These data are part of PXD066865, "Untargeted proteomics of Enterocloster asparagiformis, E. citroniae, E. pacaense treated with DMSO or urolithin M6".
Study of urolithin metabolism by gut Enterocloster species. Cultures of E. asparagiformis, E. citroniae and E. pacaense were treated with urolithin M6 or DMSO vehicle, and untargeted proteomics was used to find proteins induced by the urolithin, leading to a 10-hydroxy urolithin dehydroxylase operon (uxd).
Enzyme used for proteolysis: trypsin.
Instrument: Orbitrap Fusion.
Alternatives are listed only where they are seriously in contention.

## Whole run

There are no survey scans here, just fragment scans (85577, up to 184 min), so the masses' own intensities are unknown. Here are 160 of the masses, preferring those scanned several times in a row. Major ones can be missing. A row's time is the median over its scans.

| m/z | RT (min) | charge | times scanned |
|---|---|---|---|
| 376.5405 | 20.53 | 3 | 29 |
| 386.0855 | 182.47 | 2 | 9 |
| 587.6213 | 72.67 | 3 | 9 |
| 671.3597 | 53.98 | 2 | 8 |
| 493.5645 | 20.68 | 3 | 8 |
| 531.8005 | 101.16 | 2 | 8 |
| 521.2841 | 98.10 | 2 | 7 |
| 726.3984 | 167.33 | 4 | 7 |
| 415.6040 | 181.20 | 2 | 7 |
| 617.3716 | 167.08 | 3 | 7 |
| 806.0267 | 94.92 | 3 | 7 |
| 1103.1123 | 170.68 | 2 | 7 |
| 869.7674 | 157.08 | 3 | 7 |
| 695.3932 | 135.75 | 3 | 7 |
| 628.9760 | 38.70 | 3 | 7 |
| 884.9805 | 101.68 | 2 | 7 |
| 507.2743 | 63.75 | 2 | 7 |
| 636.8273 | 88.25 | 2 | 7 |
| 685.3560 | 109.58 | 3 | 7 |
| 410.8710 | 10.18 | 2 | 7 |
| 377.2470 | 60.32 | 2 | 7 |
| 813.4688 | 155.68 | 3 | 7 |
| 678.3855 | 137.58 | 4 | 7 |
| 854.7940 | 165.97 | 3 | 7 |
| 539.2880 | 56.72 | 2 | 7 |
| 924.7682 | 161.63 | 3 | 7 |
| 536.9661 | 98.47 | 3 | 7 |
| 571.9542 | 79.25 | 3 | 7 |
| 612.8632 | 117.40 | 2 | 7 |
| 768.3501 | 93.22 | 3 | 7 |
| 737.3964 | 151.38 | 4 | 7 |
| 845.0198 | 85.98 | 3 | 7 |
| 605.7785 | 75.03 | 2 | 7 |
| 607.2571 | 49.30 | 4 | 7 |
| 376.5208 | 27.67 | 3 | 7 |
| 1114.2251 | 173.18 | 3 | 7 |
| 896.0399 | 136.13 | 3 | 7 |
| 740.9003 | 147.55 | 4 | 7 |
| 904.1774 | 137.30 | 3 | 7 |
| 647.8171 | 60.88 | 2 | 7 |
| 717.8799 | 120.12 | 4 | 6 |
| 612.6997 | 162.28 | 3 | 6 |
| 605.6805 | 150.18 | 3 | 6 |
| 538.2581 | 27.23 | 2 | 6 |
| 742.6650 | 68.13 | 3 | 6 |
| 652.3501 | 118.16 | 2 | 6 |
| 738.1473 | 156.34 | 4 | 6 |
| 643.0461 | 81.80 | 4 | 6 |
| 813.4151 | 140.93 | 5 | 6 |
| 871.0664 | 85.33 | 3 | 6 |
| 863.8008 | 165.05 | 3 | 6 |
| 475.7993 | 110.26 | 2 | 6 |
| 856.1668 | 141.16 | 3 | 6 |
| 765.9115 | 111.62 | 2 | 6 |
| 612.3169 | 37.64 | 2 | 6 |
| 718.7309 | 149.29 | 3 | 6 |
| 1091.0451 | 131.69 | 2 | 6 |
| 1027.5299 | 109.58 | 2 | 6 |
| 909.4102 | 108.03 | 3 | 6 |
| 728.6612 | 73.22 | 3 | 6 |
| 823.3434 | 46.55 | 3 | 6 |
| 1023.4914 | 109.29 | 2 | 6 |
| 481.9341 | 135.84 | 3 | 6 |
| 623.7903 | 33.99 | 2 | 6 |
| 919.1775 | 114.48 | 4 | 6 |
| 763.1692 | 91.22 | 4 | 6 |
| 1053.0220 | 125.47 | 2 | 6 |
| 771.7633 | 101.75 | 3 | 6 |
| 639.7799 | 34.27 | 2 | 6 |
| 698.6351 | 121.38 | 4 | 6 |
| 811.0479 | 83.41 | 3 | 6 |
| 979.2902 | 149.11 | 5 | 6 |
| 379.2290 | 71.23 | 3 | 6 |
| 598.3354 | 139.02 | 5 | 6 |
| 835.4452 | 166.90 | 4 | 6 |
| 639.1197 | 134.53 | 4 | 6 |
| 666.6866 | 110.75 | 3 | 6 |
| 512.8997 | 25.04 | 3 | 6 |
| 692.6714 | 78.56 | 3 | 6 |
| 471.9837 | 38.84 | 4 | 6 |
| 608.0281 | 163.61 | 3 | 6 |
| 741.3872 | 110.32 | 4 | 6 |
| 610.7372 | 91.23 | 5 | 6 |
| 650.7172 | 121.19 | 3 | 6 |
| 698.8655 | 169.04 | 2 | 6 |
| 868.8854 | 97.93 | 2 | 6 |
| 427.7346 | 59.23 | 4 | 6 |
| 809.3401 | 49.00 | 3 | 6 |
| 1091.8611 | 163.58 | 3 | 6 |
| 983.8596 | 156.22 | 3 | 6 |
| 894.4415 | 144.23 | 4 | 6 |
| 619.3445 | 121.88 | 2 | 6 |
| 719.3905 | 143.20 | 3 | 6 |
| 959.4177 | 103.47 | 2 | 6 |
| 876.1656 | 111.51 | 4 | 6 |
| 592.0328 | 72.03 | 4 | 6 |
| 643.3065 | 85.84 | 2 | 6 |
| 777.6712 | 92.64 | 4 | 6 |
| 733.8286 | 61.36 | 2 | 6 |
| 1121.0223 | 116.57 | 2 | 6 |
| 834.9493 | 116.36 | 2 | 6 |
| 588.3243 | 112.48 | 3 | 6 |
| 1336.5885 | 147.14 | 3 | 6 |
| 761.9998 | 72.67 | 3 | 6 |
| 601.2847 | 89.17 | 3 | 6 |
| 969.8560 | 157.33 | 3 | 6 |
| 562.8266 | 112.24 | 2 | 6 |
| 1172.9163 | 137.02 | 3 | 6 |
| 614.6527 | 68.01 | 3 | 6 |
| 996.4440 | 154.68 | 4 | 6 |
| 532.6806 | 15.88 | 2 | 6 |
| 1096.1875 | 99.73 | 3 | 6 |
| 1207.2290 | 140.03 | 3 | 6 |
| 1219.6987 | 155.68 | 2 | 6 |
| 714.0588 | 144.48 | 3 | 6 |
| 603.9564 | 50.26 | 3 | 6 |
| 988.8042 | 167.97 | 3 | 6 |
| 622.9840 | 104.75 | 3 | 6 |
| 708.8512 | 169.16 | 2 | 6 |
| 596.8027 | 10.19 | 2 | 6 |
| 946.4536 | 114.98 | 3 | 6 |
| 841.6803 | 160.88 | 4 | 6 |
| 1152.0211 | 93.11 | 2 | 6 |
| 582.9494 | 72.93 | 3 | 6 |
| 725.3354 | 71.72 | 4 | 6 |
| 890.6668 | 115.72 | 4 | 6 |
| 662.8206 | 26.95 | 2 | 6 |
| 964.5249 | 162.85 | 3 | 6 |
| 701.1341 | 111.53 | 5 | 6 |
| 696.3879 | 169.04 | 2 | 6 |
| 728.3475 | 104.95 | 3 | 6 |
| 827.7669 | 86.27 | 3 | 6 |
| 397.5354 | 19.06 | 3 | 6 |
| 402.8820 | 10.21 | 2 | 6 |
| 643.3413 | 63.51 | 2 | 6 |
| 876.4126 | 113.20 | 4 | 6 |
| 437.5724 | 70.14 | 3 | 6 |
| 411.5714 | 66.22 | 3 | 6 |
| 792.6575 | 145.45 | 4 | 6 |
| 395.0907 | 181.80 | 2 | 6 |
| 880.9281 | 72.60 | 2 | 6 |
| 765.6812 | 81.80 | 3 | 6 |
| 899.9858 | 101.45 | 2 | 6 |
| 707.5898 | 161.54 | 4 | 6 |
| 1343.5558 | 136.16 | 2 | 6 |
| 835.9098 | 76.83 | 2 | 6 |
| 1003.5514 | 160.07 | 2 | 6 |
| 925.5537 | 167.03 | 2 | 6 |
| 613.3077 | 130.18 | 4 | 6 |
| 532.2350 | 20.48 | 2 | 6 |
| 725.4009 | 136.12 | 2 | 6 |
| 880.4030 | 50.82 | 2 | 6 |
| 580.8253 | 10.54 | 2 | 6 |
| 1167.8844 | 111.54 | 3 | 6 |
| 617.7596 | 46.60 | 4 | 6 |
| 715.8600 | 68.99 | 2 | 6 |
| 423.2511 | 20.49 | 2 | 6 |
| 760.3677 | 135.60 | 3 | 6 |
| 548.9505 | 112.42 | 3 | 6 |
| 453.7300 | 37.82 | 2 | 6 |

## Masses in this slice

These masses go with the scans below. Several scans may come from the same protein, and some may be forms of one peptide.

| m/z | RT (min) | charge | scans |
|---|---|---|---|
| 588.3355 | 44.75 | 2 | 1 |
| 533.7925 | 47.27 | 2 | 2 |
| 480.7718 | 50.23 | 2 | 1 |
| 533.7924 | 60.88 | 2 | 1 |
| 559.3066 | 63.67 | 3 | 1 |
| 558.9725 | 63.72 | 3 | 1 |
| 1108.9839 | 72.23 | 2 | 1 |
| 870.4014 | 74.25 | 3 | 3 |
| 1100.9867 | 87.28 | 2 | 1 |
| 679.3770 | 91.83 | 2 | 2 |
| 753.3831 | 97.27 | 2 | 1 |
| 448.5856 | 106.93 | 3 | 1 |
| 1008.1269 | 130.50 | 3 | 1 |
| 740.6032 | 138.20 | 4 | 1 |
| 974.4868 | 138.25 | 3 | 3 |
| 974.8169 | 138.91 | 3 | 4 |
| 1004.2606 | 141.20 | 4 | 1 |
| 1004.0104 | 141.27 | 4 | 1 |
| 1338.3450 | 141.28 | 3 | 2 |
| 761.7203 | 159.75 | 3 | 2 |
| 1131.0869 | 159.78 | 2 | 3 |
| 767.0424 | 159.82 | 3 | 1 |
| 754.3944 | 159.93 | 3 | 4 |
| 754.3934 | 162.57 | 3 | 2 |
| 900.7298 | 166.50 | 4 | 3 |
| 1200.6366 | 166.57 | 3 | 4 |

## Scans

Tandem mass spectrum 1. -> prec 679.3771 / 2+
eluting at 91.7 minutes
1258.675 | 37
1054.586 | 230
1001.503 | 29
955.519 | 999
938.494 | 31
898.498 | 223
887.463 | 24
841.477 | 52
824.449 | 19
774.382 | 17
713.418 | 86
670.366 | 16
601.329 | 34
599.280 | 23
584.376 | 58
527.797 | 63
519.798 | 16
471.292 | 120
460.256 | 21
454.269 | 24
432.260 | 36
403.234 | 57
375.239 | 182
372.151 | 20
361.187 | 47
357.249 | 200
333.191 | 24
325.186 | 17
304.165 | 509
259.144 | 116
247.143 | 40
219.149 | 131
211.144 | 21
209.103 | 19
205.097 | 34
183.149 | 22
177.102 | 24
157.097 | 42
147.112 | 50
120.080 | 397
Annotated peaks: [(955.519, "y9"), (304.165, "b3"), (120.080, "immonium F"), (1054.586, "y10"), (898.498, "y8"), (357.249, "y3"), (375.239, "a4"), (219.149, "internal FV-CO"), (471.292, "y4"), (713.418, "y6"), (527.797, "y10²⁺"), (584.376, "y5"), (403.234, "b4"), (841.477, "y7"), (147.112, "y1"), (361.187, "internal GFVG"), (157.097, "b2"), (247.143, "internal FV"), (1258.675, "y12"), (432.260, "a5"), (205.097, "internal GF"), (601.329, "y11²⁺"), (938.494, "y9-NH3"), (1001.503, "b10"), (177.102, "internal GF-CO"), (887.463, "b9"), (454.269, "y4-NH3"), (183.149, "internal PI-CO"), (460.256, "b5"), (211.144, "internal PI"), (372.151, "internal GGQE"), (824.449, "y7-NH3"), (325.186, "internal INP"), (774.382, "b8"), (670.366, "precursor-H2O²⁺")]
Interpretation: VGFVGGQEINPIK (confidence 0.99)

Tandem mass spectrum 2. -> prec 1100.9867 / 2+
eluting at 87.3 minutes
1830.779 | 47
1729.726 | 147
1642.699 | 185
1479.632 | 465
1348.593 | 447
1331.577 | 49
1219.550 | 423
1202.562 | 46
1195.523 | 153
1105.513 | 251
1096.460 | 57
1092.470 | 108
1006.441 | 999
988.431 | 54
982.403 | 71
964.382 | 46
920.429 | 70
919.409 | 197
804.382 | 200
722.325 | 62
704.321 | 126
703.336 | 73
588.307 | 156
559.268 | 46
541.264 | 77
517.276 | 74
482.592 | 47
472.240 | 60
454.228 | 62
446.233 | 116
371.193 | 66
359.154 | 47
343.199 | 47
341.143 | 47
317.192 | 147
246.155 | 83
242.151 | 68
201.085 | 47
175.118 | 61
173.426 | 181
Annotated peaks: [(1006.441, "y10"), (1479.632, "y14"), (1348.593, "y13"), (1219.550, "y12"), (1105.513, "y11"), (804.382, "y8"), (919.409, "y9"), (1642.699, "y15"), (588.307, "y6"), (1195.523, "b11"), (317.192, "y3"), (1729.726, "y16"), (704.321, "b7-H2O"), (446.233, "y4"), (1092.470, "precursor-NH3²⁺"), (246.155, "y2"), (541.264, "b6-H2O"), (517.276, "y5"), (703.336, "y7"), (982.403, "b9"), (242.151, "b3"), (371.193, "b4"), (722.325, "b7"), (454.228, "b5-H2O"), (175.118, "y1"), (472.240, "b5"), (1096.460, "b10"), (988.431, "y10-H2O"), (1331.577, "y13-NH3"), (343.199, "a4"), (359.154, "internal GAET"), (1830.779, "y17"), (201.085, "internal AE"), (559.268, "b6")]
Interpretation: LGAETSYMENVSDTDAAEAAR (confidence 0.99)

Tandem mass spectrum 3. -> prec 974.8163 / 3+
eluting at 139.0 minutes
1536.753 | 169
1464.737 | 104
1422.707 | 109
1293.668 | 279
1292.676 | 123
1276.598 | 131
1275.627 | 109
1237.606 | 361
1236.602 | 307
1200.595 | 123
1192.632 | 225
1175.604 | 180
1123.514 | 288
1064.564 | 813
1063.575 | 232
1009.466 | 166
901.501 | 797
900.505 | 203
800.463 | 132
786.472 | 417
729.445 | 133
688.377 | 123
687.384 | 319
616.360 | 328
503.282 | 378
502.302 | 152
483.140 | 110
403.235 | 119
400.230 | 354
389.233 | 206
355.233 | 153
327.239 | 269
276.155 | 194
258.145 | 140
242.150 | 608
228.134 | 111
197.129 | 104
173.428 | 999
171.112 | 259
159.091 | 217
Annotated peaks: [(1064.564, "y9"), (901.501, "y8"), (242.150, "b3"), (786.472, "y7"), (503.282, "y4"), (616.360, "y5"), (687.384, "b8"), (1293.668, "y11"), (327.239, "a4"), (171.112, "b2"), (1192.632, "y10"), (159.091, "immonium W"), (389.233, "y3"), (276.155, "y2"), (1175.604, "y10-NH3"), (1536.753, "y13"), (355.233, "b4"), (502.302, "b5"), (258.145, "y2-H2O"), (729.445, "y6"), (800.463, "b9"), (1200.595, "b13"), (403.235, "internal AAIF"), (228.134, "internal IN"), (1422.707, "y12")]
Interpretation: VAAIFGGAINDGNWNETQYN[Deamidated]GLLNIEK (confidence 0.98)

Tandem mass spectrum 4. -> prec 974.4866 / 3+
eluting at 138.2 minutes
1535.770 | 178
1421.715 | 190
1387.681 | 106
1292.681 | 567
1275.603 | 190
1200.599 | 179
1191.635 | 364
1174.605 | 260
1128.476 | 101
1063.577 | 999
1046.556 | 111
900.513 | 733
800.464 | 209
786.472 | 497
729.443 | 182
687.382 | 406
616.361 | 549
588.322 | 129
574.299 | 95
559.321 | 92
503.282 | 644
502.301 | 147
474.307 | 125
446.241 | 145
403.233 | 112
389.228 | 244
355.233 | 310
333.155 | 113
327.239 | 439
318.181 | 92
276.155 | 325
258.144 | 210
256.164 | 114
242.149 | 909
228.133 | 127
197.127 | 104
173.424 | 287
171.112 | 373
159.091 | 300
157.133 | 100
Compared with scan 3, the neutral mass is about 0.99 Da lighter. The peaks in common include that scan's b8, b9, b13, y2, y4, y5, y6 and y7. Moved by the same mass: scan 3's y8 to 900.513, y9 to 1063.577, y10 to 1191.635, y11 to 1292.681, y12 to 1421.715.
Annotated peaks: [(1063.577, "y9"), (242.149, "b3"), (900.513, "y8"), (503.282, "y4"), (1292.681, "y11"), (616.361, "y5"), (786.472, "y7"), (327.239, "a4"), (687.382, "b8"), (171.112, "b2"), (1191.635, "y10"), (276.155, "y2"), (355.233, "b4"), (159.091, "immonium W"), (1174.605, "y10-NH3"), (258.144, "y2-H2O"), (800.464, "b9"), (1275.603, "y23-NH3²⁺"), (1421.715, "y12"), (729.443, "y6"), (1200.599, "b13"), (1535.770, "y13"), (502.301, "b5"), (228.133, "internal IN"), (474.307, "a5"), (256.164, "internal AAI"), (333.155, "internal FGGA"), (403.233, "internal AAIF"), (1046.556, "y9-NH3"), (318.181, "internal IFG"), (559.321, "b6")]
Interpretation: VAAIFGGAINDGNWNETQYNGLLNIEK (confidence 0.99)

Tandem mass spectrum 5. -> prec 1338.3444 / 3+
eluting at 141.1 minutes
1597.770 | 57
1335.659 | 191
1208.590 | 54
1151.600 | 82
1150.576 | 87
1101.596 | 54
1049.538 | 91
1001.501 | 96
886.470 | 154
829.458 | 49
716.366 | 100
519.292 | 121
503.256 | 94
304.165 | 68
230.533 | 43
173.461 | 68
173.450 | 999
Annotated peaks: [(1335.659, "y12"), (886.470, "y8"), (716.366, "y6"), (1001.501, "b10"), (503.256, "y4"), (1049.538, "y9"), (1150.576, "y10"), (304.165, "b3"), (829.458, "y7")]
Interpretation: VGFVGGQEINPIKLGSSGFQQGVDYVNATYGLNVEAQR with an M+1 precursor (confidence 0.90)

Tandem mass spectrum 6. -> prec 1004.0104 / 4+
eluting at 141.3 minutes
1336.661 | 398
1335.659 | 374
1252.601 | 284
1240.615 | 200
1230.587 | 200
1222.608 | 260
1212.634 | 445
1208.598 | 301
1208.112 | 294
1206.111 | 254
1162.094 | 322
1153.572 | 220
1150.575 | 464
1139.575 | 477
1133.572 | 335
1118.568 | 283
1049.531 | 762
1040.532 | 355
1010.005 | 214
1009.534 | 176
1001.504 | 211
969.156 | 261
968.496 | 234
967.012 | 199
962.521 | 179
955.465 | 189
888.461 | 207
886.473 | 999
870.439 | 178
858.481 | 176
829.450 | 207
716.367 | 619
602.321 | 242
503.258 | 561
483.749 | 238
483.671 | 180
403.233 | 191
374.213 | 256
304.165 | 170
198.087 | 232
Annotated peaks: [(886.473, "y8"), (1049.531, "y9"), (716.367, "y6"), (503.258, "y4"), (1150.575, "y10"), (1336.661, "y12 13C"), (1335.659, "y12"), (1133.572, "y10-NH3"), (1208.112, "b24²⁺"), (374.213, "y3"), (602.321, "y5"), (1001.504, "b10"), (829.450, "y7"), (403.233, "b4"), (870.439, "b9-NH3"), (304.165, "b3")]
Interpretation: VGFVGGQEINPIKLGSSGFQQGVDYVNATYGLNVEAQR with an M+1 precursor (confidence 0.90)

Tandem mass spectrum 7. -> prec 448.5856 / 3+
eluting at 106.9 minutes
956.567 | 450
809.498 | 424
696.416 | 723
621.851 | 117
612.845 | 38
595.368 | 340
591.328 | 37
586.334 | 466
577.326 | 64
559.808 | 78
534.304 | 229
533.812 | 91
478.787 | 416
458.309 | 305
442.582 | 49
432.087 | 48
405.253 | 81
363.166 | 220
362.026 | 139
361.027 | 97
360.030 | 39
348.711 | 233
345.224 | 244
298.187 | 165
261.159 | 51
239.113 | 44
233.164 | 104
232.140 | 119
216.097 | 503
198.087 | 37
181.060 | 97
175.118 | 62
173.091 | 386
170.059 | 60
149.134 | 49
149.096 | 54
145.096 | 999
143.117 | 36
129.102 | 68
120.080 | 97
Annotated peaks: [(145.096, "a2"), (696.416, "y6"), (216.097, "internal SQ"), (586.334, "y10²⁺"), (956.567, "y8"), (809.498, "y7"), (478.787, "y8²⁺"), (173.091, "b2"), (595.368, "y5"), (458.309, "y4"), (345.224, "y3"), (348.711, "y6²⁺"), (534.304, "y9-NH3²⁺"), (363.166, "internal SQF"), (298.187, "y5²⁺"), (232.140, "y2"), (621.851, "y11²⁺"), (233.164, "internal FI-CO"), (120.080, "immonium F"), (533.812, "y9-H2O²⁺"), (405.253, "y7²⁺"), (577.326, "y10-H2O²⁺"), (175.118, "y1"), (261.159, "internal FI"), (442.582, "precursor-H2O³⁺"), (239.113, "internal TH"), (612.845, "y11-H2O²⁺"), (198.087, "internal SQ-H2O")]
Interpretation: TASQFITHLLGR (confidence 0.99)

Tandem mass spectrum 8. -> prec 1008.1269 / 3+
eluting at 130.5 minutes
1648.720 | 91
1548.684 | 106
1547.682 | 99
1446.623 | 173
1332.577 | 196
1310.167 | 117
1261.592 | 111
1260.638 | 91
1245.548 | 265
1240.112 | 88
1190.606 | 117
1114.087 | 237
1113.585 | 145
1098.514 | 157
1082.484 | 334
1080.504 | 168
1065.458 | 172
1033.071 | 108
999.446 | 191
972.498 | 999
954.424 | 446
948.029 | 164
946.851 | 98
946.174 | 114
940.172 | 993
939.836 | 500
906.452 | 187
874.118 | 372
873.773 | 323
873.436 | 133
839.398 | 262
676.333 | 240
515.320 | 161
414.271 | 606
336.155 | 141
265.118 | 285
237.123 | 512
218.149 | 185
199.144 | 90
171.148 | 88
Annotated peaks: [(414.271, "y4"), (237.123, "a2"), (954.424, "y8"), (1082.484, "y9"), (265.118, "b2"), (1245.548, "y10"), (839.398, "y7"), (676.333, "y6"), (1332.577, "y11"), (999.446, "b9"), (218.149, "y2"), (1446.623, "y12"), (1065.458, "y9-NH3"), (1080.504, "b10-H2O"), (515.320, "y5"), (1098.514, "b10"), (336.155, "b3"), (1548.684, "y13 13C"), (1547.682, "y13"), (1648.720, "y14")]
Interpretation: TYASEGYNLVYLTTNSYQDYC[+58.0055]TPVAK (confidence 0.90)

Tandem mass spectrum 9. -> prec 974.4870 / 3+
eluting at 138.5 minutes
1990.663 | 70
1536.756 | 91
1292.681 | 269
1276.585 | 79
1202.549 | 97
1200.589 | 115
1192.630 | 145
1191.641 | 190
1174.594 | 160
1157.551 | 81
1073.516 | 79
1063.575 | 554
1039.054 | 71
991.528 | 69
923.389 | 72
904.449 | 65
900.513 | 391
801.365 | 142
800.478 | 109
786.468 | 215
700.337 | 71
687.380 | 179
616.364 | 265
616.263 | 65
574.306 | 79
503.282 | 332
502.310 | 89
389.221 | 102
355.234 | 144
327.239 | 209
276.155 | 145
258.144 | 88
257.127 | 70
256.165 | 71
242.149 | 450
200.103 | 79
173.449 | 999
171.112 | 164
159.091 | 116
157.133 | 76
The same precursor as scan 4 and at about the same time. Recurring here: that scan's y2, y4, y5, y7, y8, y9, y10 and y11.
Annotated peaks: [(1063.575, "y9"), (242.149, "b3"), (900.513, "y8"), (503.282, "y4"), (1292.681, "y11"), (616.364, "y5"), (786.468, "y7"), (327.239, "a4"), (1191.641, "y10"), (687.380, "b8"), (171.112, "b2"), (276.155, "y2"), (355.234, "b4"), (159.091, "immonium W"), (1200.589, "b13"), (258.144, "y2-H2O"), (256.165, "internal AAI")]
Interpretation: VAAIFGGAINDGNWNETQYNGLLNIEK (confidence 0.99)

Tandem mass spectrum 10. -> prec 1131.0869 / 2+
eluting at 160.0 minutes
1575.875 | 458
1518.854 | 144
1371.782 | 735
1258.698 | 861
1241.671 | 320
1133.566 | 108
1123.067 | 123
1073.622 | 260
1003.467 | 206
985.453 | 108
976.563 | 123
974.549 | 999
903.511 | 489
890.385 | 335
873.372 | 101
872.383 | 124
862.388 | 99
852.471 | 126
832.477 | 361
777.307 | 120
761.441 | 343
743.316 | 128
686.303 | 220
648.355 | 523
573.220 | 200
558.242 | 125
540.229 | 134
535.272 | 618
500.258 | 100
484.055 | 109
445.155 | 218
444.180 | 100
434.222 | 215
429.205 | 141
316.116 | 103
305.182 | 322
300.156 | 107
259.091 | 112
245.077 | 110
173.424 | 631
Annotated peaks: [(974.549, "y10"), (1258.698, "y13"), (1371.782, "y14"), (535.272, "y5"), (648.355, "y6"), (903.511, "y9"), (1575.875, "y16"), (832.477, "y8"), (761.441, "y7"), (890.385, "b8"), (305.182, "y3"), (1241.671, "y13-NH3"), (1073.622, "y11"), (686.303, "b6"), (445.155, "internal ADEE"), (434.222, "y4"), (1003.467, "b9"), (1518.854, "y15"), (540.229, "b5-H2O"), (743.316, "b7"), (852.471, "y17²⁺"), (558.242, "b5"), (872.383, "b8-H2O"), (259.091, "internal EE"), (245.077, "internal DE"), (985.453, "b9-H2O"), (300.156, "b3"), (316.116, "internal ADE"), (873.372, "b8-NH3")]
Interpretation: IADEEQGFLQGVAAALLTETGK (confidence 0.99)

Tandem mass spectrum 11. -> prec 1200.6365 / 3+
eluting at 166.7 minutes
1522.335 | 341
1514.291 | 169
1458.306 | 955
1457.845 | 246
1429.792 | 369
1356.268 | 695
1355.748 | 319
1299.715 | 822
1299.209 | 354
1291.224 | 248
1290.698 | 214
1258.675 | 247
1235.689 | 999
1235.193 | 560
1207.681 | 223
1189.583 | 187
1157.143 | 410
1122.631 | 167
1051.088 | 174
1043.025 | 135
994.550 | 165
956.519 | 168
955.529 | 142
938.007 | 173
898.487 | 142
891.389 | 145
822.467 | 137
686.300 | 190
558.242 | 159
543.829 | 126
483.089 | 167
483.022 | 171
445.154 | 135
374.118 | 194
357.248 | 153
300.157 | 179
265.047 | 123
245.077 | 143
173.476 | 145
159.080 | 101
Compared with scan 10, this peptide measures about 1338.73 Da heavier. Recurring here: that scan's b3, b5 and b6.
Annotated peaks: [(1235.689, "y25²⁺ 13C"), (1299.715, "y26²⁺ 13C"), (1235.193, "y25²⁺"), (1157.143, "y23²⁺"), (1299.209, "y26²⁺"), (1355.748, "y27²⁺"), (1258.675, "y12"), (1290.698, "y26-NH3²⁺"), (374.118, "internal DEE"), (686.300, "b6"), (300.157, "b3"), (558.242, "b5"), (357.248, "y3"), (898.487, "y8"), (955.529, "y9"), (822.467, "y16²⁺"), (445.154, "internal ADEE")]
Interpretation: IADEEQGFLQGVAAALLTETGKVGFVGGQEINPIK (confidence 0.90)

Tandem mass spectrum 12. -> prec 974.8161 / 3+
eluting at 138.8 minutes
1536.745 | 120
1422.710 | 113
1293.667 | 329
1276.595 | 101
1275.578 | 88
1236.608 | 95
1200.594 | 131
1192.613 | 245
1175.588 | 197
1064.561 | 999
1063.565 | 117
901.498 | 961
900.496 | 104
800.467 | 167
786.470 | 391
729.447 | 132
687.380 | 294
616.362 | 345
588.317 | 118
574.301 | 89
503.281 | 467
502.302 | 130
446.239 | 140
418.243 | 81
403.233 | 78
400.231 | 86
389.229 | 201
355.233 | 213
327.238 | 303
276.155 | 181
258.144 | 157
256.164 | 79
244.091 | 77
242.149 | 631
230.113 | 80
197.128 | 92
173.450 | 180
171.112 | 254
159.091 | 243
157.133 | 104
The same precursor as scan 3 and at about the same time. Shared peaks include scan 3's y6, y7, y8, y9, y10, y11, y12 and y13.
Annotated peaks: [(1064.561, "y9"), (901.498, "y8"), (242.149, "b3"), (503.281, "y4"), (786.470, "y7"), (616.362, "y5"), (1293.667, "y11"), (327.238, "a4"), (687.380, "b8"), (171.112, "b2"), (1192.613, "y10"), (159.091, "immonium W"), (355.233, "b4"), (1175.588, "y10-NH3"), (276.155, "y2"), (800.467, "b9"), (258.144, "y2-H2O"), (729.447, "y6"), (1200.594, "b13"), (502.302, "b5"), (1536.745, "y13"), (1422.710, "y12"), (230.113, "internal TQ"), (256.164, "internal AAI"), (403.233, "internal AAIF"), (244.091, "internal NE")]
Interpretation: VAAIFGGAINDGNWNETQYN[Deamidated]GLLNIEK (confidence 0.99)

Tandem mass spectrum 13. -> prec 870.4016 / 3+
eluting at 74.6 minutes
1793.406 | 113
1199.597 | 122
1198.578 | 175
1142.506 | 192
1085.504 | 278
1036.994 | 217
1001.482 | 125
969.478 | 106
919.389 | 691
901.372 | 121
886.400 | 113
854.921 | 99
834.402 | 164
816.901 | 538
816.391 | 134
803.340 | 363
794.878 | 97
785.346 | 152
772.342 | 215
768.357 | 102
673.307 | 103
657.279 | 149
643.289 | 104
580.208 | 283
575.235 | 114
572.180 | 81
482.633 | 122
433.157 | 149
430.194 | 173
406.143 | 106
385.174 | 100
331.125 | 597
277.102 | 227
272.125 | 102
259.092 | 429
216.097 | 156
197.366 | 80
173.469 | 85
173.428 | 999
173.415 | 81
Annotated peaks: no assignments
Interpretation: not identified

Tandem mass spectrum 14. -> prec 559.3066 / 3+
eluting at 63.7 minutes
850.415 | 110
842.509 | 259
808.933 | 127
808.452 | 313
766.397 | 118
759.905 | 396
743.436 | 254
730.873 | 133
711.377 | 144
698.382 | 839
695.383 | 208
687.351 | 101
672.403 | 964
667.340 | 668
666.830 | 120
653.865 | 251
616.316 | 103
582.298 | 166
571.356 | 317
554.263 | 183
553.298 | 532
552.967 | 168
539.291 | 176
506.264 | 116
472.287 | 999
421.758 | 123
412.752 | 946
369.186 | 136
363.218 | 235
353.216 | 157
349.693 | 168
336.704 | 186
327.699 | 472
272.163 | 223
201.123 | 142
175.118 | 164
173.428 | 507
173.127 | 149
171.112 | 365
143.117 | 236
Annotated peaks: [(553.298, "precursor-NH3³⁺"), (759.905, "y13²⁺"), (653.865, "y11²⁺"), (695.383, "b6"), (552.967, "precursor-H2O³⁺"), (582.298, "b5"), (175.118, "y1"), (711.377, "y12²⁺"), (369.186, "b3"), (850.415, "y7-NH3"), (616.316, "y5-NH3"), (687.351, "y6-NH3")]
Interpretation: RPDNVLIYATSNRR with an M+1 precursor (confidence 0.99)

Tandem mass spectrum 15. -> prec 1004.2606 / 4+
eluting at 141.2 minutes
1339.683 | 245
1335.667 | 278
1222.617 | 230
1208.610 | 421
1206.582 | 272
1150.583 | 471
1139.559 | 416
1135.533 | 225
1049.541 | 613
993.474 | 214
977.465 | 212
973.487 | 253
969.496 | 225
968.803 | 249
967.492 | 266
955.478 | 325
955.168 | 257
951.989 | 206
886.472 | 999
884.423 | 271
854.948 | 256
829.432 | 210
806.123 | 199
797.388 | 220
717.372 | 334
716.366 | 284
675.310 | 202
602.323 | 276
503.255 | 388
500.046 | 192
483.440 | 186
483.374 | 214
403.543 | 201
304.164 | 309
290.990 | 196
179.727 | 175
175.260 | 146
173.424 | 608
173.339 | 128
Annotated peaks: [(886.472, "y8"), (1049.541, "y9"), (1150.583, "y10"), (503.255, "y4"), (717.372, "y6 13C"), (304.164, "b3"), (716.366, "y6"), (1335.667, "y12"), (602.323, "y5")]
Interpretation: VGFVGGQEINPIKLGSSGFQQGVDYVNATYGLNVEAQR with an M+2 precursor (confidence 0.50) / none of these (confidence 0.50)

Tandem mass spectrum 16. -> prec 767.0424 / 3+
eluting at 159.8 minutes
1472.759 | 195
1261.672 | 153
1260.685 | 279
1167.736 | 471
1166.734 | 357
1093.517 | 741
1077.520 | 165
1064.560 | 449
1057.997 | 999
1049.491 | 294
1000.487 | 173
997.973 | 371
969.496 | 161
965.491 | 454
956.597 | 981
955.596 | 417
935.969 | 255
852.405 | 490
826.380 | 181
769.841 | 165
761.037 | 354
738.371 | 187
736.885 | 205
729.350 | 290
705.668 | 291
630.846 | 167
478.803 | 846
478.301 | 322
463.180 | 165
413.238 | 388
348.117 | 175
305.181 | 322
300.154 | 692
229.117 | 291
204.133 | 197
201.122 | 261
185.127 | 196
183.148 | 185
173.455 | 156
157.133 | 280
Annotated peaks: no assignments
Interpretation: unidentified

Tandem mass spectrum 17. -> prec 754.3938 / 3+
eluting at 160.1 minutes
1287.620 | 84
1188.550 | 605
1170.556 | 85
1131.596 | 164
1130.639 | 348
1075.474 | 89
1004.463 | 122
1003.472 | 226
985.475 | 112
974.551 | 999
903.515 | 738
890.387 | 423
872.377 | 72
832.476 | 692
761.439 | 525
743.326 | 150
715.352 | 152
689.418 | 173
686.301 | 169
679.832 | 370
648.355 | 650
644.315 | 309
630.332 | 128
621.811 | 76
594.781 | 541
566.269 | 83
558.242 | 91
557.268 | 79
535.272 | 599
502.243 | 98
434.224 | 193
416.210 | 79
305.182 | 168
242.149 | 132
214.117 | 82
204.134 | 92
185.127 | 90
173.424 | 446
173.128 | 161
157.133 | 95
The same neutral mass as scan 10, at another charge and at about the same time. Recurring here: that scan's y3, y4, y5, y6, y7, y8, y9 and y10.
Annotated peaks: [(974.551, "y10"), (903.515, "y9"), (832.476, "y8"), (648.355, "y6"), (1188.550, "b11"), (535.272, "y5"), (761.439, "y7"), (890.387, "b8"), (1130.639, "y12"), (1003.472, "b9"), (434.224, "y4"), (686.301, "b6"), (305.182, "y3"), (743.326, "b7"), (242.149, "internal LQ"), (157.133, "a2"), (204.134, "y2"), (558.242, "b5"), (185.127, "b2"), (1287.620, "b12"), (214.117, "internal AAA"), (416.210, "y4-H2O"), (872.377, "b8-H2O")]
Interpretation: IADEEQGFLQGVAAALLTETGK (confidence 0.99)

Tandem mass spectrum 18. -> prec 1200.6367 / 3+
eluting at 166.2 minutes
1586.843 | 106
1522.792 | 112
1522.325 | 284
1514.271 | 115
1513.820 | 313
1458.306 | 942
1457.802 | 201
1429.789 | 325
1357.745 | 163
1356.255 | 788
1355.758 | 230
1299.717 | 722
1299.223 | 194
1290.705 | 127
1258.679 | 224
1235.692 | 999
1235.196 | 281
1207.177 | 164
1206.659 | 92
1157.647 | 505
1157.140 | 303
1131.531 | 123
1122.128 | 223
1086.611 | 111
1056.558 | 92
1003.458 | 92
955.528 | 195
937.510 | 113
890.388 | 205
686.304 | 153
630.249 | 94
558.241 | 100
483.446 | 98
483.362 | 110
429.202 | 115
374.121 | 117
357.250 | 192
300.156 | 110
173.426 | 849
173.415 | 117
Same precursor as scan 11 and at about the same time. The peaks in common include that scan's b6, y3, y9, y12, y23²⁺, y25²⁺, y26²⁺ and y27²⁺.
Annotated peaks: [(1157.647, "y23²⁺ 13C"), (1157.140, "y23²⁺"), (1235.196, "y25²⁺"), (1355.758, "y27²⁺"), (1258.679, "y12"), (890.388, "b8"), (1457.802, "y29²⁺"), (955.528, "y9"), (1299.223, "y26²⁺"), (357.250, "y3"), (1357.745, "y13"), (686.304, "b6"), (1290.705, "y26-NH3²⁺"), (1131.531, "b10"), (374.121, "internal DEE"), (429.202, "b4"), (937.510, "y18²⁺"), (300.156, "b3"), (558.241, "b5"), (1003.458, "b9"), (1206.659, "y24²⁺")]
Interpretation: IADEEQGFLQGVAAALLTETGKVGFVGGQEINPIK (confidence 0.90)

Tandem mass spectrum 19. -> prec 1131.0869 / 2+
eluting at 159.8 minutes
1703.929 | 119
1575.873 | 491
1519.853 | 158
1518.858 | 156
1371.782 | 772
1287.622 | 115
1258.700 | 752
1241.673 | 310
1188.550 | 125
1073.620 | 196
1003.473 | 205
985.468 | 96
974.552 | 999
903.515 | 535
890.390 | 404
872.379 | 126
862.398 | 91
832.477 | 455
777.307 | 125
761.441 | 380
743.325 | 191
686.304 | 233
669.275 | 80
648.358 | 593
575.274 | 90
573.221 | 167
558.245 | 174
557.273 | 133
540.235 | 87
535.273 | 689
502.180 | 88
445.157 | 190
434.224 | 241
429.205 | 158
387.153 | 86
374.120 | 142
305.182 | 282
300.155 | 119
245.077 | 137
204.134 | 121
The same precursor as scan 10 and at about the same time. The peaks in common include that scan's y8, y9, y10, y11, y13, y14, y15 and y16.
Annotated peaks: [(974.552, "y10"), (1371.782, "y14"), (1258.700, "y13"), (535.273, "y5"), (648.358, "y6"), (903.515, "y9"), (1575.873, "y16"), (832.477, "y8"), (890.390, "b8"), (761.441, "y7"), (1241.673, "y13-NH3"), (305.182, "y3"), (434.224, "y4"), (686.304, "b6"), (1003.473, "b9"), (1073.620, "y11"), (743.325, "b7"), (445.157, "internal ADEE"), (558.245, "b5"), (1519.853, "y15 13C"), (1518.858, "y15"), (374.120, "internal DEE"), (245.077, "internal DE"), (872.379, "b8-H2O"), (1188.550, "b11"), (204.134, "y2"), (300.155, "b3"), (1703.929, "y17"), (1287.622, "b12"), (985.468, "b9-H2O"), (862.398, "a8"), (502.180, "internal DEEQ"), (540.235, "b5-H2O"), (387.153, "internal EEQ"), (669.275, "b6-NH3")]
Interpretation: IADEEQGFLQGVAAALLTETGK (confidence 0.99)

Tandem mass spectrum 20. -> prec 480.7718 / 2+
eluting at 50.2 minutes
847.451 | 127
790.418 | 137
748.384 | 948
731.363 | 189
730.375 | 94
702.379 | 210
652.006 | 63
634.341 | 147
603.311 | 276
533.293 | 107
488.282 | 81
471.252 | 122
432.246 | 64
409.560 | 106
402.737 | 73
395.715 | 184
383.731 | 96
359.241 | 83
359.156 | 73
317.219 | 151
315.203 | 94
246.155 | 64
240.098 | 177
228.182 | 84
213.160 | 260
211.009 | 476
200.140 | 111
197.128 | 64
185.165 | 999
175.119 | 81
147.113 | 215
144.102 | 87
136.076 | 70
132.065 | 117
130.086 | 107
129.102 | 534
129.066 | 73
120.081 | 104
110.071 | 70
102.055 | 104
Annotated peaks: [(185.165, "a2"), (748.384, "y7"), (129.102, "y1-H2O"), (213.160, "b2"), (147.113, "y1"), (731.363, "y7-NH3"), (317.219, "y3"), (634.341, "y6"), (847.451, "y8"), (130.086, "y1-NH3"), (533.293, "y5"), (730.375, "y7-H2O"), (432.246, "y4")]
Interpretation: LVNTTDGLK (confidence 0.99)

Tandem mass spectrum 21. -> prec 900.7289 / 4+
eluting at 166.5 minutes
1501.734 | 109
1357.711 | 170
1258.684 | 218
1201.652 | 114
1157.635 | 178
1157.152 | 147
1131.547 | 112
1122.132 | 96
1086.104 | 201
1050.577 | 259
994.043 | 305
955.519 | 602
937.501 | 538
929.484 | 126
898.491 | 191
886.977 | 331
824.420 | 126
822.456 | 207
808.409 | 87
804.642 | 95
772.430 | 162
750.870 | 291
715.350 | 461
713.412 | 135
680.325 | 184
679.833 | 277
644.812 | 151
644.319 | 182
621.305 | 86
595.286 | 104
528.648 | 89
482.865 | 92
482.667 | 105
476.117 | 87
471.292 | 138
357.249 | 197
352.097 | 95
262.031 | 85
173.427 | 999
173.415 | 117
The same neutral mass as scan 11, at another charge and at about the same time. Recurring here: scan 11's y3, y8, y9, y12, y16²⁺ and y23²⁺.
Annotated peaks: [(955.519, "y9"), (937.501, "y18²⁺"), (886.977, "y17²⁺"), (994.043, "y19²⁺"), (1050.577, "y20²⁺"), (1258.684, "y12"), (822.456, "y16²⁺"), (1086.104, "y21²⁺"), (357.249, "y3"), (898.491, "y8"), (1157.152, "y23²⁺"), (471.292, "y4"), (713.412, "y6"), (1201.652, "y11")]
Interpretation: IADEEQGFLQGVAAALLTETGKVGFVGGQEINPIK (confidence 0.90)

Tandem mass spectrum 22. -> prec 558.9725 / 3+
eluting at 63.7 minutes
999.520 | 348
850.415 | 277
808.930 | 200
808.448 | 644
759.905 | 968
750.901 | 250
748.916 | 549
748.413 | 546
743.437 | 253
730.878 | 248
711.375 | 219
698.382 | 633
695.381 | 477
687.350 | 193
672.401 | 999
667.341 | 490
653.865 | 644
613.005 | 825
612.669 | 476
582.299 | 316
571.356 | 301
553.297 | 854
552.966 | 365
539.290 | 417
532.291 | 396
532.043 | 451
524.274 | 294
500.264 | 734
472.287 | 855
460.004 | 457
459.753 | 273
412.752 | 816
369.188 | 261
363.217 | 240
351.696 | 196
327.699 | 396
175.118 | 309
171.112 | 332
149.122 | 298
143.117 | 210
Annotated peaks: [(759.905, "y13²⁺"), (553.297, "precursor-NH3³⁺"), (653.865, "y11²⁺"), (695.381, "b6"), (532.291, "y4"), (552.966, "precursor-H2O³⁺"), (582.299, "b5"), (175.118, "y1"), (850.415, "y7-NH3"), (369.188, "b3"), (750.901, "b13²⁺"), (711.375, "y12²⁺"), (687.350, "y6-NH3")]
Interpretation: RPDNVLIYATSNRR (confidence 0.99)

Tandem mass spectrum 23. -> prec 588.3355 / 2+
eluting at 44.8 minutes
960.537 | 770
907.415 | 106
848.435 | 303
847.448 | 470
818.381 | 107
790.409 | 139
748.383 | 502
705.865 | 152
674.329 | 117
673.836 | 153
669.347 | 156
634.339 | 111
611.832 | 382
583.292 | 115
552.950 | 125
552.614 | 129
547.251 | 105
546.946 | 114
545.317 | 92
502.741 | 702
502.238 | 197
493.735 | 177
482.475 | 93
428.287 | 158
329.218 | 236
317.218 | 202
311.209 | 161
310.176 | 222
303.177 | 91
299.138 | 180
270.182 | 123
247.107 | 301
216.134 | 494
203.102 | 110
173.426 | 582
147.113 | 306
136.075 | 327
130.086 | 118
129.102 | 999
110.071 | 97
Against scan 20, the neutral mass is about 215.13 Da heavier. The peaks in common include scan 20's y1, y3, y6, y7 and y8. Moved by the same mass: scan 20's b2 to 428.287 (b4 here).
Annotated peaks: [(129.102, "y1-H2O"), (960.537, "y9"), (748.383, "y7"), (216.134, "b2"), (847.448, "y8"), (147.113, "y1"), (329.218, "b3"), (317.218, "y3"), (311.209, "b3-H2O"), (428.287, "b4"), (130.086, "y1-NH3"), (634.339, "y6")]
Interpretation: SKLVNTTDGLK (confidence 0.99)

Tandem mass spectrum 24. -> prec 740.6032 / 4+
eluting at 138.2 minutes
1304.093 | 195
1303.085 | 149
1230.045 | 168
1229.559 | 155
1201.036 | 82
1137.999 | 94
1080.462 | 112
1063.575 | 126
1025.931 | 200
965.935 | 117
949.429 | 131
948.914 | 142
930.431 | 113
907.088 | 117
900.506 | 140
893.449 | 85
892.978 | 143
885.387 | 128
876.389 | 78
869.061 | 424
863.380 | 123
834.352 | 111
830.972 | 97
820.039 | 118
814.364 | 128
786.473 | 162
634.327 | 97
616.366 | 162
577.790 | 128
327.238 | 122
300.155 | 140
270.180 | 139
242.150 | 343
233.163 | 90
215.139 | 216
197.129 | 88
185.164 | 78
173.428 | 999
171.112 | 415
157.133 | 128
Annotated peaks: [(171.112, "b2"), (242.150, "b3"), (786.473, "y7"), (616.366, "y5"), (1229.559, "y22²⁺"), (1303.085, "y23²⁺"), (900.506, "y8"), (1063.575, "y9"), (965.935, "y16²⁺"), (1080.462, "y18²⁺"), (1201.036, "y21²⁺")]
Interpretation: VAAIFGGAINDGNWNETQYNGLLNIEK with a calcium ion in place of two protons (+37.947 Da) (unlocalised) (confidence 0.40) / none of these (confidence 0.60)

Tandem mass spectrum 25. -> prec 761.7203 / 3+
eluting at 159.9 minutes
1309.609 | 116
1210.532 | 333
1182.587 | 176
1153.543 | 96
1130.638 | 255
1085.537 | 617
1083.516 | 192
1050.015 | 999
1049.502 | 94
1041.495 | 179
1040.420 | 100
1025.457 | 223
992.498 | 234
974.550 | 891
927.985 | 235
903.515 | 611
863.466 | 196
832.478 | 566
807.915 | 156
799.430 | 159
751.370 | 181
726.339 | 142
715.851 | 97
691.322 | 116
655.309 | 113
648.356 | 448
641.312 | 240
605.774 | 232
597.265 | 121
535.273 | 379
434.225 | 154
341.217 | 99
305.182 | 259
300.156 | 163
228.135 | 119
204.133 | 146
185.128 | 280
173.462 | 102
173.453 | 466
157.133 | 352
Annotated peaks: no assignments
Interpretation: no confident match

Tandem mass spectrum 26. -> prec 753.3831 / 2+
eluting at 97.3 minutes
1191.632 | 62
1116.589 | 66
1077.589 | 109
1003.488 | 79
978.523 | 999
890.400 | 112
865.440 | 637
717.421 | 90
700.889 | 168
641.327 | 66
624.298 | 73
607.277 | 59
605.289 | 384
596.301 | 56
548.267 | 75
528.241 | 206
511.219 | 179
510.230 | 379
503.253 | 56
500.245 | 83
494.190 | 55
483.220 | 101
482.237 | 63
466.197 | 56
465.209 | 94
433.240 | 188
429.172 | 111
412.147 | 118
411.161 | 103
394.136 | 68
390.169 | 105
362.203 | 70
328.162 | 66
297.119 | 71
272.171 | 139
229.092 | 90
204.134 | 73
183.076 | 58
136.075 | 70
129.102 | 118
Annotated peaks: [(978.523, "y10"), (865.440, "y9"), (605.289, "y7"), (510.230, "b5-H2O"), (528.241, "b5"), (433.240, "y5"), (511.219, "b5-NH3"), (412.147, "b4-NH3"), (129.102, "y1-H2O"), (429.172, "b4"), (1077.589, "y11"), (411.161, "b4-H2O"), (229.092, "internal NN"), (500.245, "a5"), (548.267, "y6"), (624.298, "b6-NH3"), (204.134, "y2"), (297.119, "b3-H2O"), (362.203, "y4"), (641.327, "b6"), (328.162, "internal NNV"), (1191.632, "y12"), (183.076, "b2-H2O")]
Interpretation: EANNVLLFGDAGTGK (confidence 0.99)

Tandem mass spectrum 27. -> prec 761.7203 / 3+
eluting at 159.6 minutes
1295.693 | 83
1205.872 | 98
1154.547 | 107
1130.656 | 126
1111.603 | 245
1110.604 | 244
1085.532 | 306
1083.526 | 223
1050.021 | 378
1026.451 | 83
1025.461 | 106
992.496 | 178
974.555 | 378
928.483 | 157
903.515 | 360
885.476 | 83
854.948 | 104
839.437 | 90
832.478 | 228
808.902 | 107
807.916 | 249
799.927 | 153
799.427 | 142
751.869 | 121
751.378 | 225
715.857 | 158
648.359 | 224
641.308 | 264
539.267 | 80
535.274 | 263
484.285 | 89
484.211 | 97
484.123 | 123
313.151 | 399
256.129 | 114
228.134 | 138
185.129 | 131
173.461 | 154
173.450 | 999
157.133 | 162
Annotated peaks: [(974.555, "y10"), (1050.021, "y20²⁺"), (903.515, "y9"), (1085.532, "y21²⁺"), (535.274, "y5"), (832.478, "y8"), (648.359, "y6"), (992.496, "y19²⁺"), (157.133, "a2"), (228.134, "internal GVA"), (185.129, "b2"), (1130.656, "y12"), (1025.461, "b9")]
Interpretation: IADEEQGFLQGVAAALLTETGK + a sodium ion in place of a proton (+21.982 Da) (site open) (confidence 0.40) / none of these (confidence 0.60)

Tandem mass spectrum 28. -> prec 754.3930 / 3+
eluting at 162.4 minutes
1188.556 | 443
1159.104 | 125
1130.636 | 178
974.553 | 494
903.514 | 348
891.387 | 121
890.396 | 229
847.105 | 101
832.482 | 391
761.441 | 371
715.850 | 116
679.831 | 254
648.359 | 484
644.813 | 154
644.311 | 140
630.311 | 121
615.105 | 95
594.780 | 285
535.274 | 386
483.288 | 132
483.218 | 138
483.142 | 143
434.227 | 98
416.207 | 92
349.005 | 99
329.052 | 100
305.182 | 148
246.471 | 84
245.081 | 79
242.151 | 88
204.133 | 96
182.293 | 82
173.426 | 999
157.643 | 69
The same neutral mass as scan 10, at another charge, but 2 min later. Recurring here: that scan's y3, y4, y5, y6, y7, y8, y9 and y10.
Annotated peaks: [(974.553, "y10"), (648.359, "y6"), (1188.556, "b11"), (832.482, "y8"), (535.274, "y5"), (761.441, "y7"), (903.514, "y9"), (890.396, "b8"), (1130.636, "y12"), (305.182, "y3"), (434.227, "y4"), (204.133, "y2"), (242.151, "internal LQ")]
Interpretation: IADEEQGFLQGVAAALLTETGK (confidence 0.99)

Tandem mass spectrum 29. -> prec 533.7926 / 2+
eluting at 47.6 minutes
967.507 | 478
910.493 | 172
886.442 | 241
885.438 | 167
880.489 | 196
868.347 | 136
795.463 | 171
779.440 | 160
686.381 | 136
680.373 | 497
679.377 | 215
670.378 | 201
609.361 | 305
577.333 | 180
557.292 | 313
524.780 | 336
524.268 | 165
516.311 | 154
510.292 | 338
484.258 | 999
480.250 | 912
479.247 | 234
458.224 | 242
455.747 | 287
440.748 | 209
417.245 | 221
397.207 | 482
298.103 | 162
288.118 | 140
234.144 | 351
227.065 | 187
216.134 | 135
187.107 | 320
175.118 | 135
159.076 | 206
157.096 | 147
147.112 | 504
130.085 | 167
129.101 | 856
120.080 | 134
Annotated peaks: [(129.101, "y1-H2O"), (147.112, "y1"), (397.207, "y3"), (234.144, "y2"), (524.780, "precursor-H2O²⁺"), (670.378, "b7"), (130.085, "y1-NH3"), (216.134, "y2-H2O")]
Interpretation: TVVEAVAYSK (confidence 0.90)

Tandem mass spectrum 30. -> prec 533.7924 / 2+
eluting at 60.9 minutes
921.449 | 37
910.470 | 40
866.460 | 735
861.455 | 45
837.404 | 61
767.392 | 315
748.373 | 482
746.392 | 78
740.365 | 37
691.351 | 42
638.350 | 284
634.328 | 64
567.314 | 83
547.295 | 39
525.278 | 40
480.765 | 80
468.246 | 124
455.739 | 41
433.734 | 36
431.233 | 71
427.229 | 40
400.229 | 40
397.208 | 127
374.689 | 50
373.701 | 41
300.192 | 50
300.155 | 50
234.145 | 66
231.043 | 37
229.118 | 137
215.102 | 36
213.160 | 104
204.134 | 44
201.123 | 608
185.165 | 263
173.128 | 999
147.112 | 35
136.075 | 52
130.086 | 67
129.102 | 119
Same precursor as scan 29, but 13 min later. Shared peaks include that scan's y1, y2 and y3.
Annotated peaks: [(173.128, "a2"), (866.460, "y8"), (201.123, "b2"), (767.392, "y7"), (638.350, "y6"), (229.118, "internal VE"), (397.208, "y3"), (468.246, "y4"), (129.102, "y1-H2O"), (567.314, "y5"), (130.086, "y1-NH3"), (234.145, "y2"), (136.075, "immonium Y"), (300.155, "internal VEA"), (300.192, "b3"), (525.278, "precursor-NH3²⁺"), (433.734, "y8²⁺"), (147.112, "y1")]
Interpretation: TVVEAVAYSK (confidence 0.99)

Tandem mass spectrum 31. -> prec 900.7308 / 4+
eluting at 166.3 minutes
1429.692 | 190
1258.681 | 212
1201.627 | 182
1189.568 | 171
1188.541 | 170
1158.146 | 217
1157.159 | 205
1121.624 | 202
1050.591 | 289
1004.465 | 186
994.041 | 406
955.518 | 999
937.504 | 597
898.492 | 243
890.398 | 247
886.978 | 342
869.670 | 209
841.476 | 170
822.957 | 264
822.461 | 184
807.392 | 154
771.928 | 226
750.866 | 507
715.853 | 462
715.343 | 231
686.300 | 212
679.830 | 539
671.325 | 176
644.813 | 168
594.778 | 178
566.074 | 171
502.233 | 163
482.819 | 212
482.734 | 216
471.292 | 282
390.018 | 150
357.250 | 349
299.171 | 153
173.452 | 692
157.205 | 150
The same neutral mass as scan 18, at another charge and at about the same time. Shared peaks include that scan's b6, b8, y3, y9, y12, y18²⁺ and y23²⁺.
Annotated peaks: [(955.518, "y9"), (937.504, "y18²⁺"), (994.041, "y19²⁺"), (357.250, "y3"), (886.978, "y17²⁺"), (1050.591, "y20²⁺"), (471.292, "y4"), (822.957, "y16²⁺ 13C"), (890.398, "b8"), (898.492, "y8"), (771.928, "y15²⁺"), (1258.681, "y12"), (686.300, "b6"), (1157.159, "y23²⁺"), (1121.624, "y22²⁺"), (1429.692, "b14"), (822.461, "y16²⁺"), (841.476, "y7"), (1188.541, "b11"), (299.171, "internal LQG")]
Interpretation: IADEEQGFLQGVAAALLTETGKVGFVGGQEINPIK (confidence 0.99)

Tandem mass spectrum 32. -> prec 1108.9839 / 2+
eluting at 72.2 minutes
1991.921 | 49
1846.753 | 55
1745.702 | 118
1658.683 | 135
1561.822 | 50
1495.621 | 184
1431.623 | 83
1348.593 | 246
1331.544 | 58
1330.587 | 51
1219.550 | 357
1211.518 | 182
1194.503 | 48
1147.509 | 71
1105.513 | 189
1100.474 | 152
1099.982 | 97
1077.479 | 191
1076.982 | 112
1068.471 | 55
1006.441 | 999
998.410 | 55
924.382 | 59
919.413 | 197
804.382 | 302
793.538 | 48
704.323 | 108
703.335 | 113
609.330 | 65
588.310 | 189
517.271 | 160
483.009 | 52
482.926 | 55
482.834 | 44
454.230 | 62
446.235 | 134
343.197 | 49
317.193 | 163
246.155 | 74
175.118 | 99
Compared with scan 2, this peptide measures about 15.99 Da heavier. Recurring here: scan 2's y6, y7, y8, y9, y10, y11, y12 and y13. Moved by the same mass: that scan's b9 to 998.410, b11 to 1211.518, y14 to 1495.621, y15 to 1658.683, y16 to 1745.702.
Annotated peaks: [(1006.441, "y10"), (1219.550, "y12"), (804.382, "y8"), (1348.593, "y13"), (919.413, "y9"), (1077.479, "precursor-CH4SO²⁺ 13C"), (1105.513, "y11"), (588.310, "y6"), (1495.621, "y14"), (1211.518, "b11"), (317.193, "y3"), (517.271, "y5"), (1100.474, "precursor-NH3²⁺"), (1658.683, "y15"), (446.235, "y4"), (1745.702, "y16"), (703.335, "y7"), (1076.982, "precursor-CH4SO²⁺"), (704.323, "b7-H2O"), (175.118, "y1"), (1099.982, "precursor-H2O²⁺"), (1431.623, "y14-CH4SO"), (246.155, "y2"), (454.230, "b5-H2O"), (1846.753, "y17"), (998.410, "b9"), (1330.587, "y13-H2O"), (1194.503, "b11-NH3")]
Interpretation: LGAETSYM[Oxidation]ENVSDTDAAEAAR (confidence 0.99)

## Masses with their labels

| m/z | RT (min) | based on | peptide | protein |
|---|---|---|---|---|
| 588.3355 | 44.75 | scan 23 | SKLVNTTDGLK | NAD(P)-binding protein (A0AA41FK24) |
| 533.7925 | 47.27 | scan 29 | TVVEAVAYSK | NAD(P)-binding protein (A0AA41FK24) |
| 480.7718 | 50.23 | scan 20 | LVNTTDGLK | NAD(P)-binding protein (A0AA41FK24) |
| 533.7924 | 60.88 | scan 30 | TVVEAVAYSK | NAD(P)-binding protein (A0AA41FK24) |
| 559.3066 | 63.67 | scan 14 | RPDNVLIYATSNRR with an M+1 precursor | AAA+ superfamily ATPase (A0A3E2VES8) |
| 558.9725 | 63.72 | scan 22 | RPDNVLIYATSNRR | AAA+ superfamily ATPase (A0A3E2VES8) |
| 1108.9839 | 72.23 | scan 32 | LGAETSYM[Oxidation]ENVSDTDAAEAAR | Basic membrane protein (C0CYV2) |
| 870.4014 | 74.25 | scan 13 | not assigned | - |
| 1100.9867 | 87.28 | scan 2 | LGAETSYMENVSDTDAAEAAR | Basic membrane protein (C0CYV2) |
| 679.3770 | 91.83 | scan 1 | VGFVGGQEINPIK | Basic membrane protein (C0CYV2) |
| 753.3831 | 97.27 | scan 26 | EANNVLLFGDAGTGK | AAA+ superfamily ATPase (A0A3E2VES8) |
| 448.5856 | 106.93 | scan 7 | TASQFITHLLGR | AAA+ superfamily ATPase (A0A3E2VES8) |
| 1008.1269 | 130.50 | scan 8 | TYASEGYNLVYLTTNSYQDYC[+58.0055]TPVAK | Basic membrane protein (C0CYV2) |
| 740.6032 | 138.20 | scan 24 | VAAIFGGAINDGNWNETQYNGLLNIEK with a calcium ion in place of two protons (+37.947 Da); the site is not settled (only a guess) | Basic membrane protein (C0CYV2), if the peptide is right |
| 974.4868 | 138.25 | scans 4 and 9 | VAAIFGGAINDGNWNETQYNGLLNIEK | Basic membrane protein (C0CYV2) |
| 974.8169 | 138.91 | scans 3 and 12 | VAAIFGGAINDGNWNETQYN[Deamidated]GLLNIEK | Basic membrane protein (C0CYV2) |
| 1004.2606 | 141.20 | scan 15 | VGFVGGQEINPIKLGSSGFQQGVDYVNATYGLNVEAQR with an M+2 precursor (uncertain) | Basic membrane protein (C0CYV2), if the peptide is right |
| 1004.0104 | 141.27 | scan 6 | VGFVGGQEINPIKLGSSGFQQGVDYVNATYGLNVEAQR with an M+1 precursor | Basic membrane protein (C0CYV2) |
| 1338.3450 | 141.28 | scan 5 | VGFVGGQEINPIKLGSSGFQQGVDYVNATYGLNVEAQR with an M+1 precursor | Basic membrane protein (C0CYV2) |
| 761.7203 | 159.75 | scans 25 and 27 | IADEEQGFLQGVAAALLTETGK plus a sodium ion in place of a proton (+21.982 Da), site not determined (only a guess) | Basic membrane protein (C0CYV2), if the peptide is right |
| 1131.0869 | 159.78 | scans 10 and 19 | IADEEQGFLQGVAAALLTETGK | Basic membrane protein (C0CYV2) |
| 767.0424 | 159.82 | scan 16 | not assigned | - |
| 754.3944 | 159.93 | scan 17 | IADEEQGFLQGVAAALLTETGK | Basic membrane protein (C0CYV2) |
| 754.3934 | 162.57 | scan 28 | IADEEQGFLQGVAAALLTETGK | Basic membrane protein (C0CYV2) |
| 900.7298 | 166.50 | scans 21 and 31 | IADEEQGFLQGVAAALLTETGKVGFVGGQEINPIK | Basic membrane protein (C0CYV2) |
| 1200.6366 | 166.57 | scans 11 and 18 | IADEEQGFLQGVAAALLTETGKVGFVGGQEINPIK | Basic membrane protein (C0CYV2) |

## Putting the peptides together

- Scans 1, 2, 3, 4, 5, 6, 8, 9, 10, 11, 12, 17, 18, 19, 21, 28, 31 and 32: 7 peptides of Basic membrane protein (CLOSTASPAR_02179, C0CYV2, [Clostridium] asparagiforme). These scans cover residues 66-139 and 163-222 of its 360 residues. Scans 15, 24 and 27 may belong here too.
- Scans 7, 14, 22 and 26: 3 peptides of AAA+ superfamily ATPase (ABID13_001733, A0A3E2VES8, Enterocloster citroniae). These scans cover residues 225-239, 312-325 and 410-421 of its 425 residues.
- Scans 20, 23, 29 and 30: 3 peptides of NAD(P)-binding protein (GPL26_25795, A0AA41FK24, Enterocloster citroniae). These scans cover residues 341-351 and 383-392 of its 411 residues.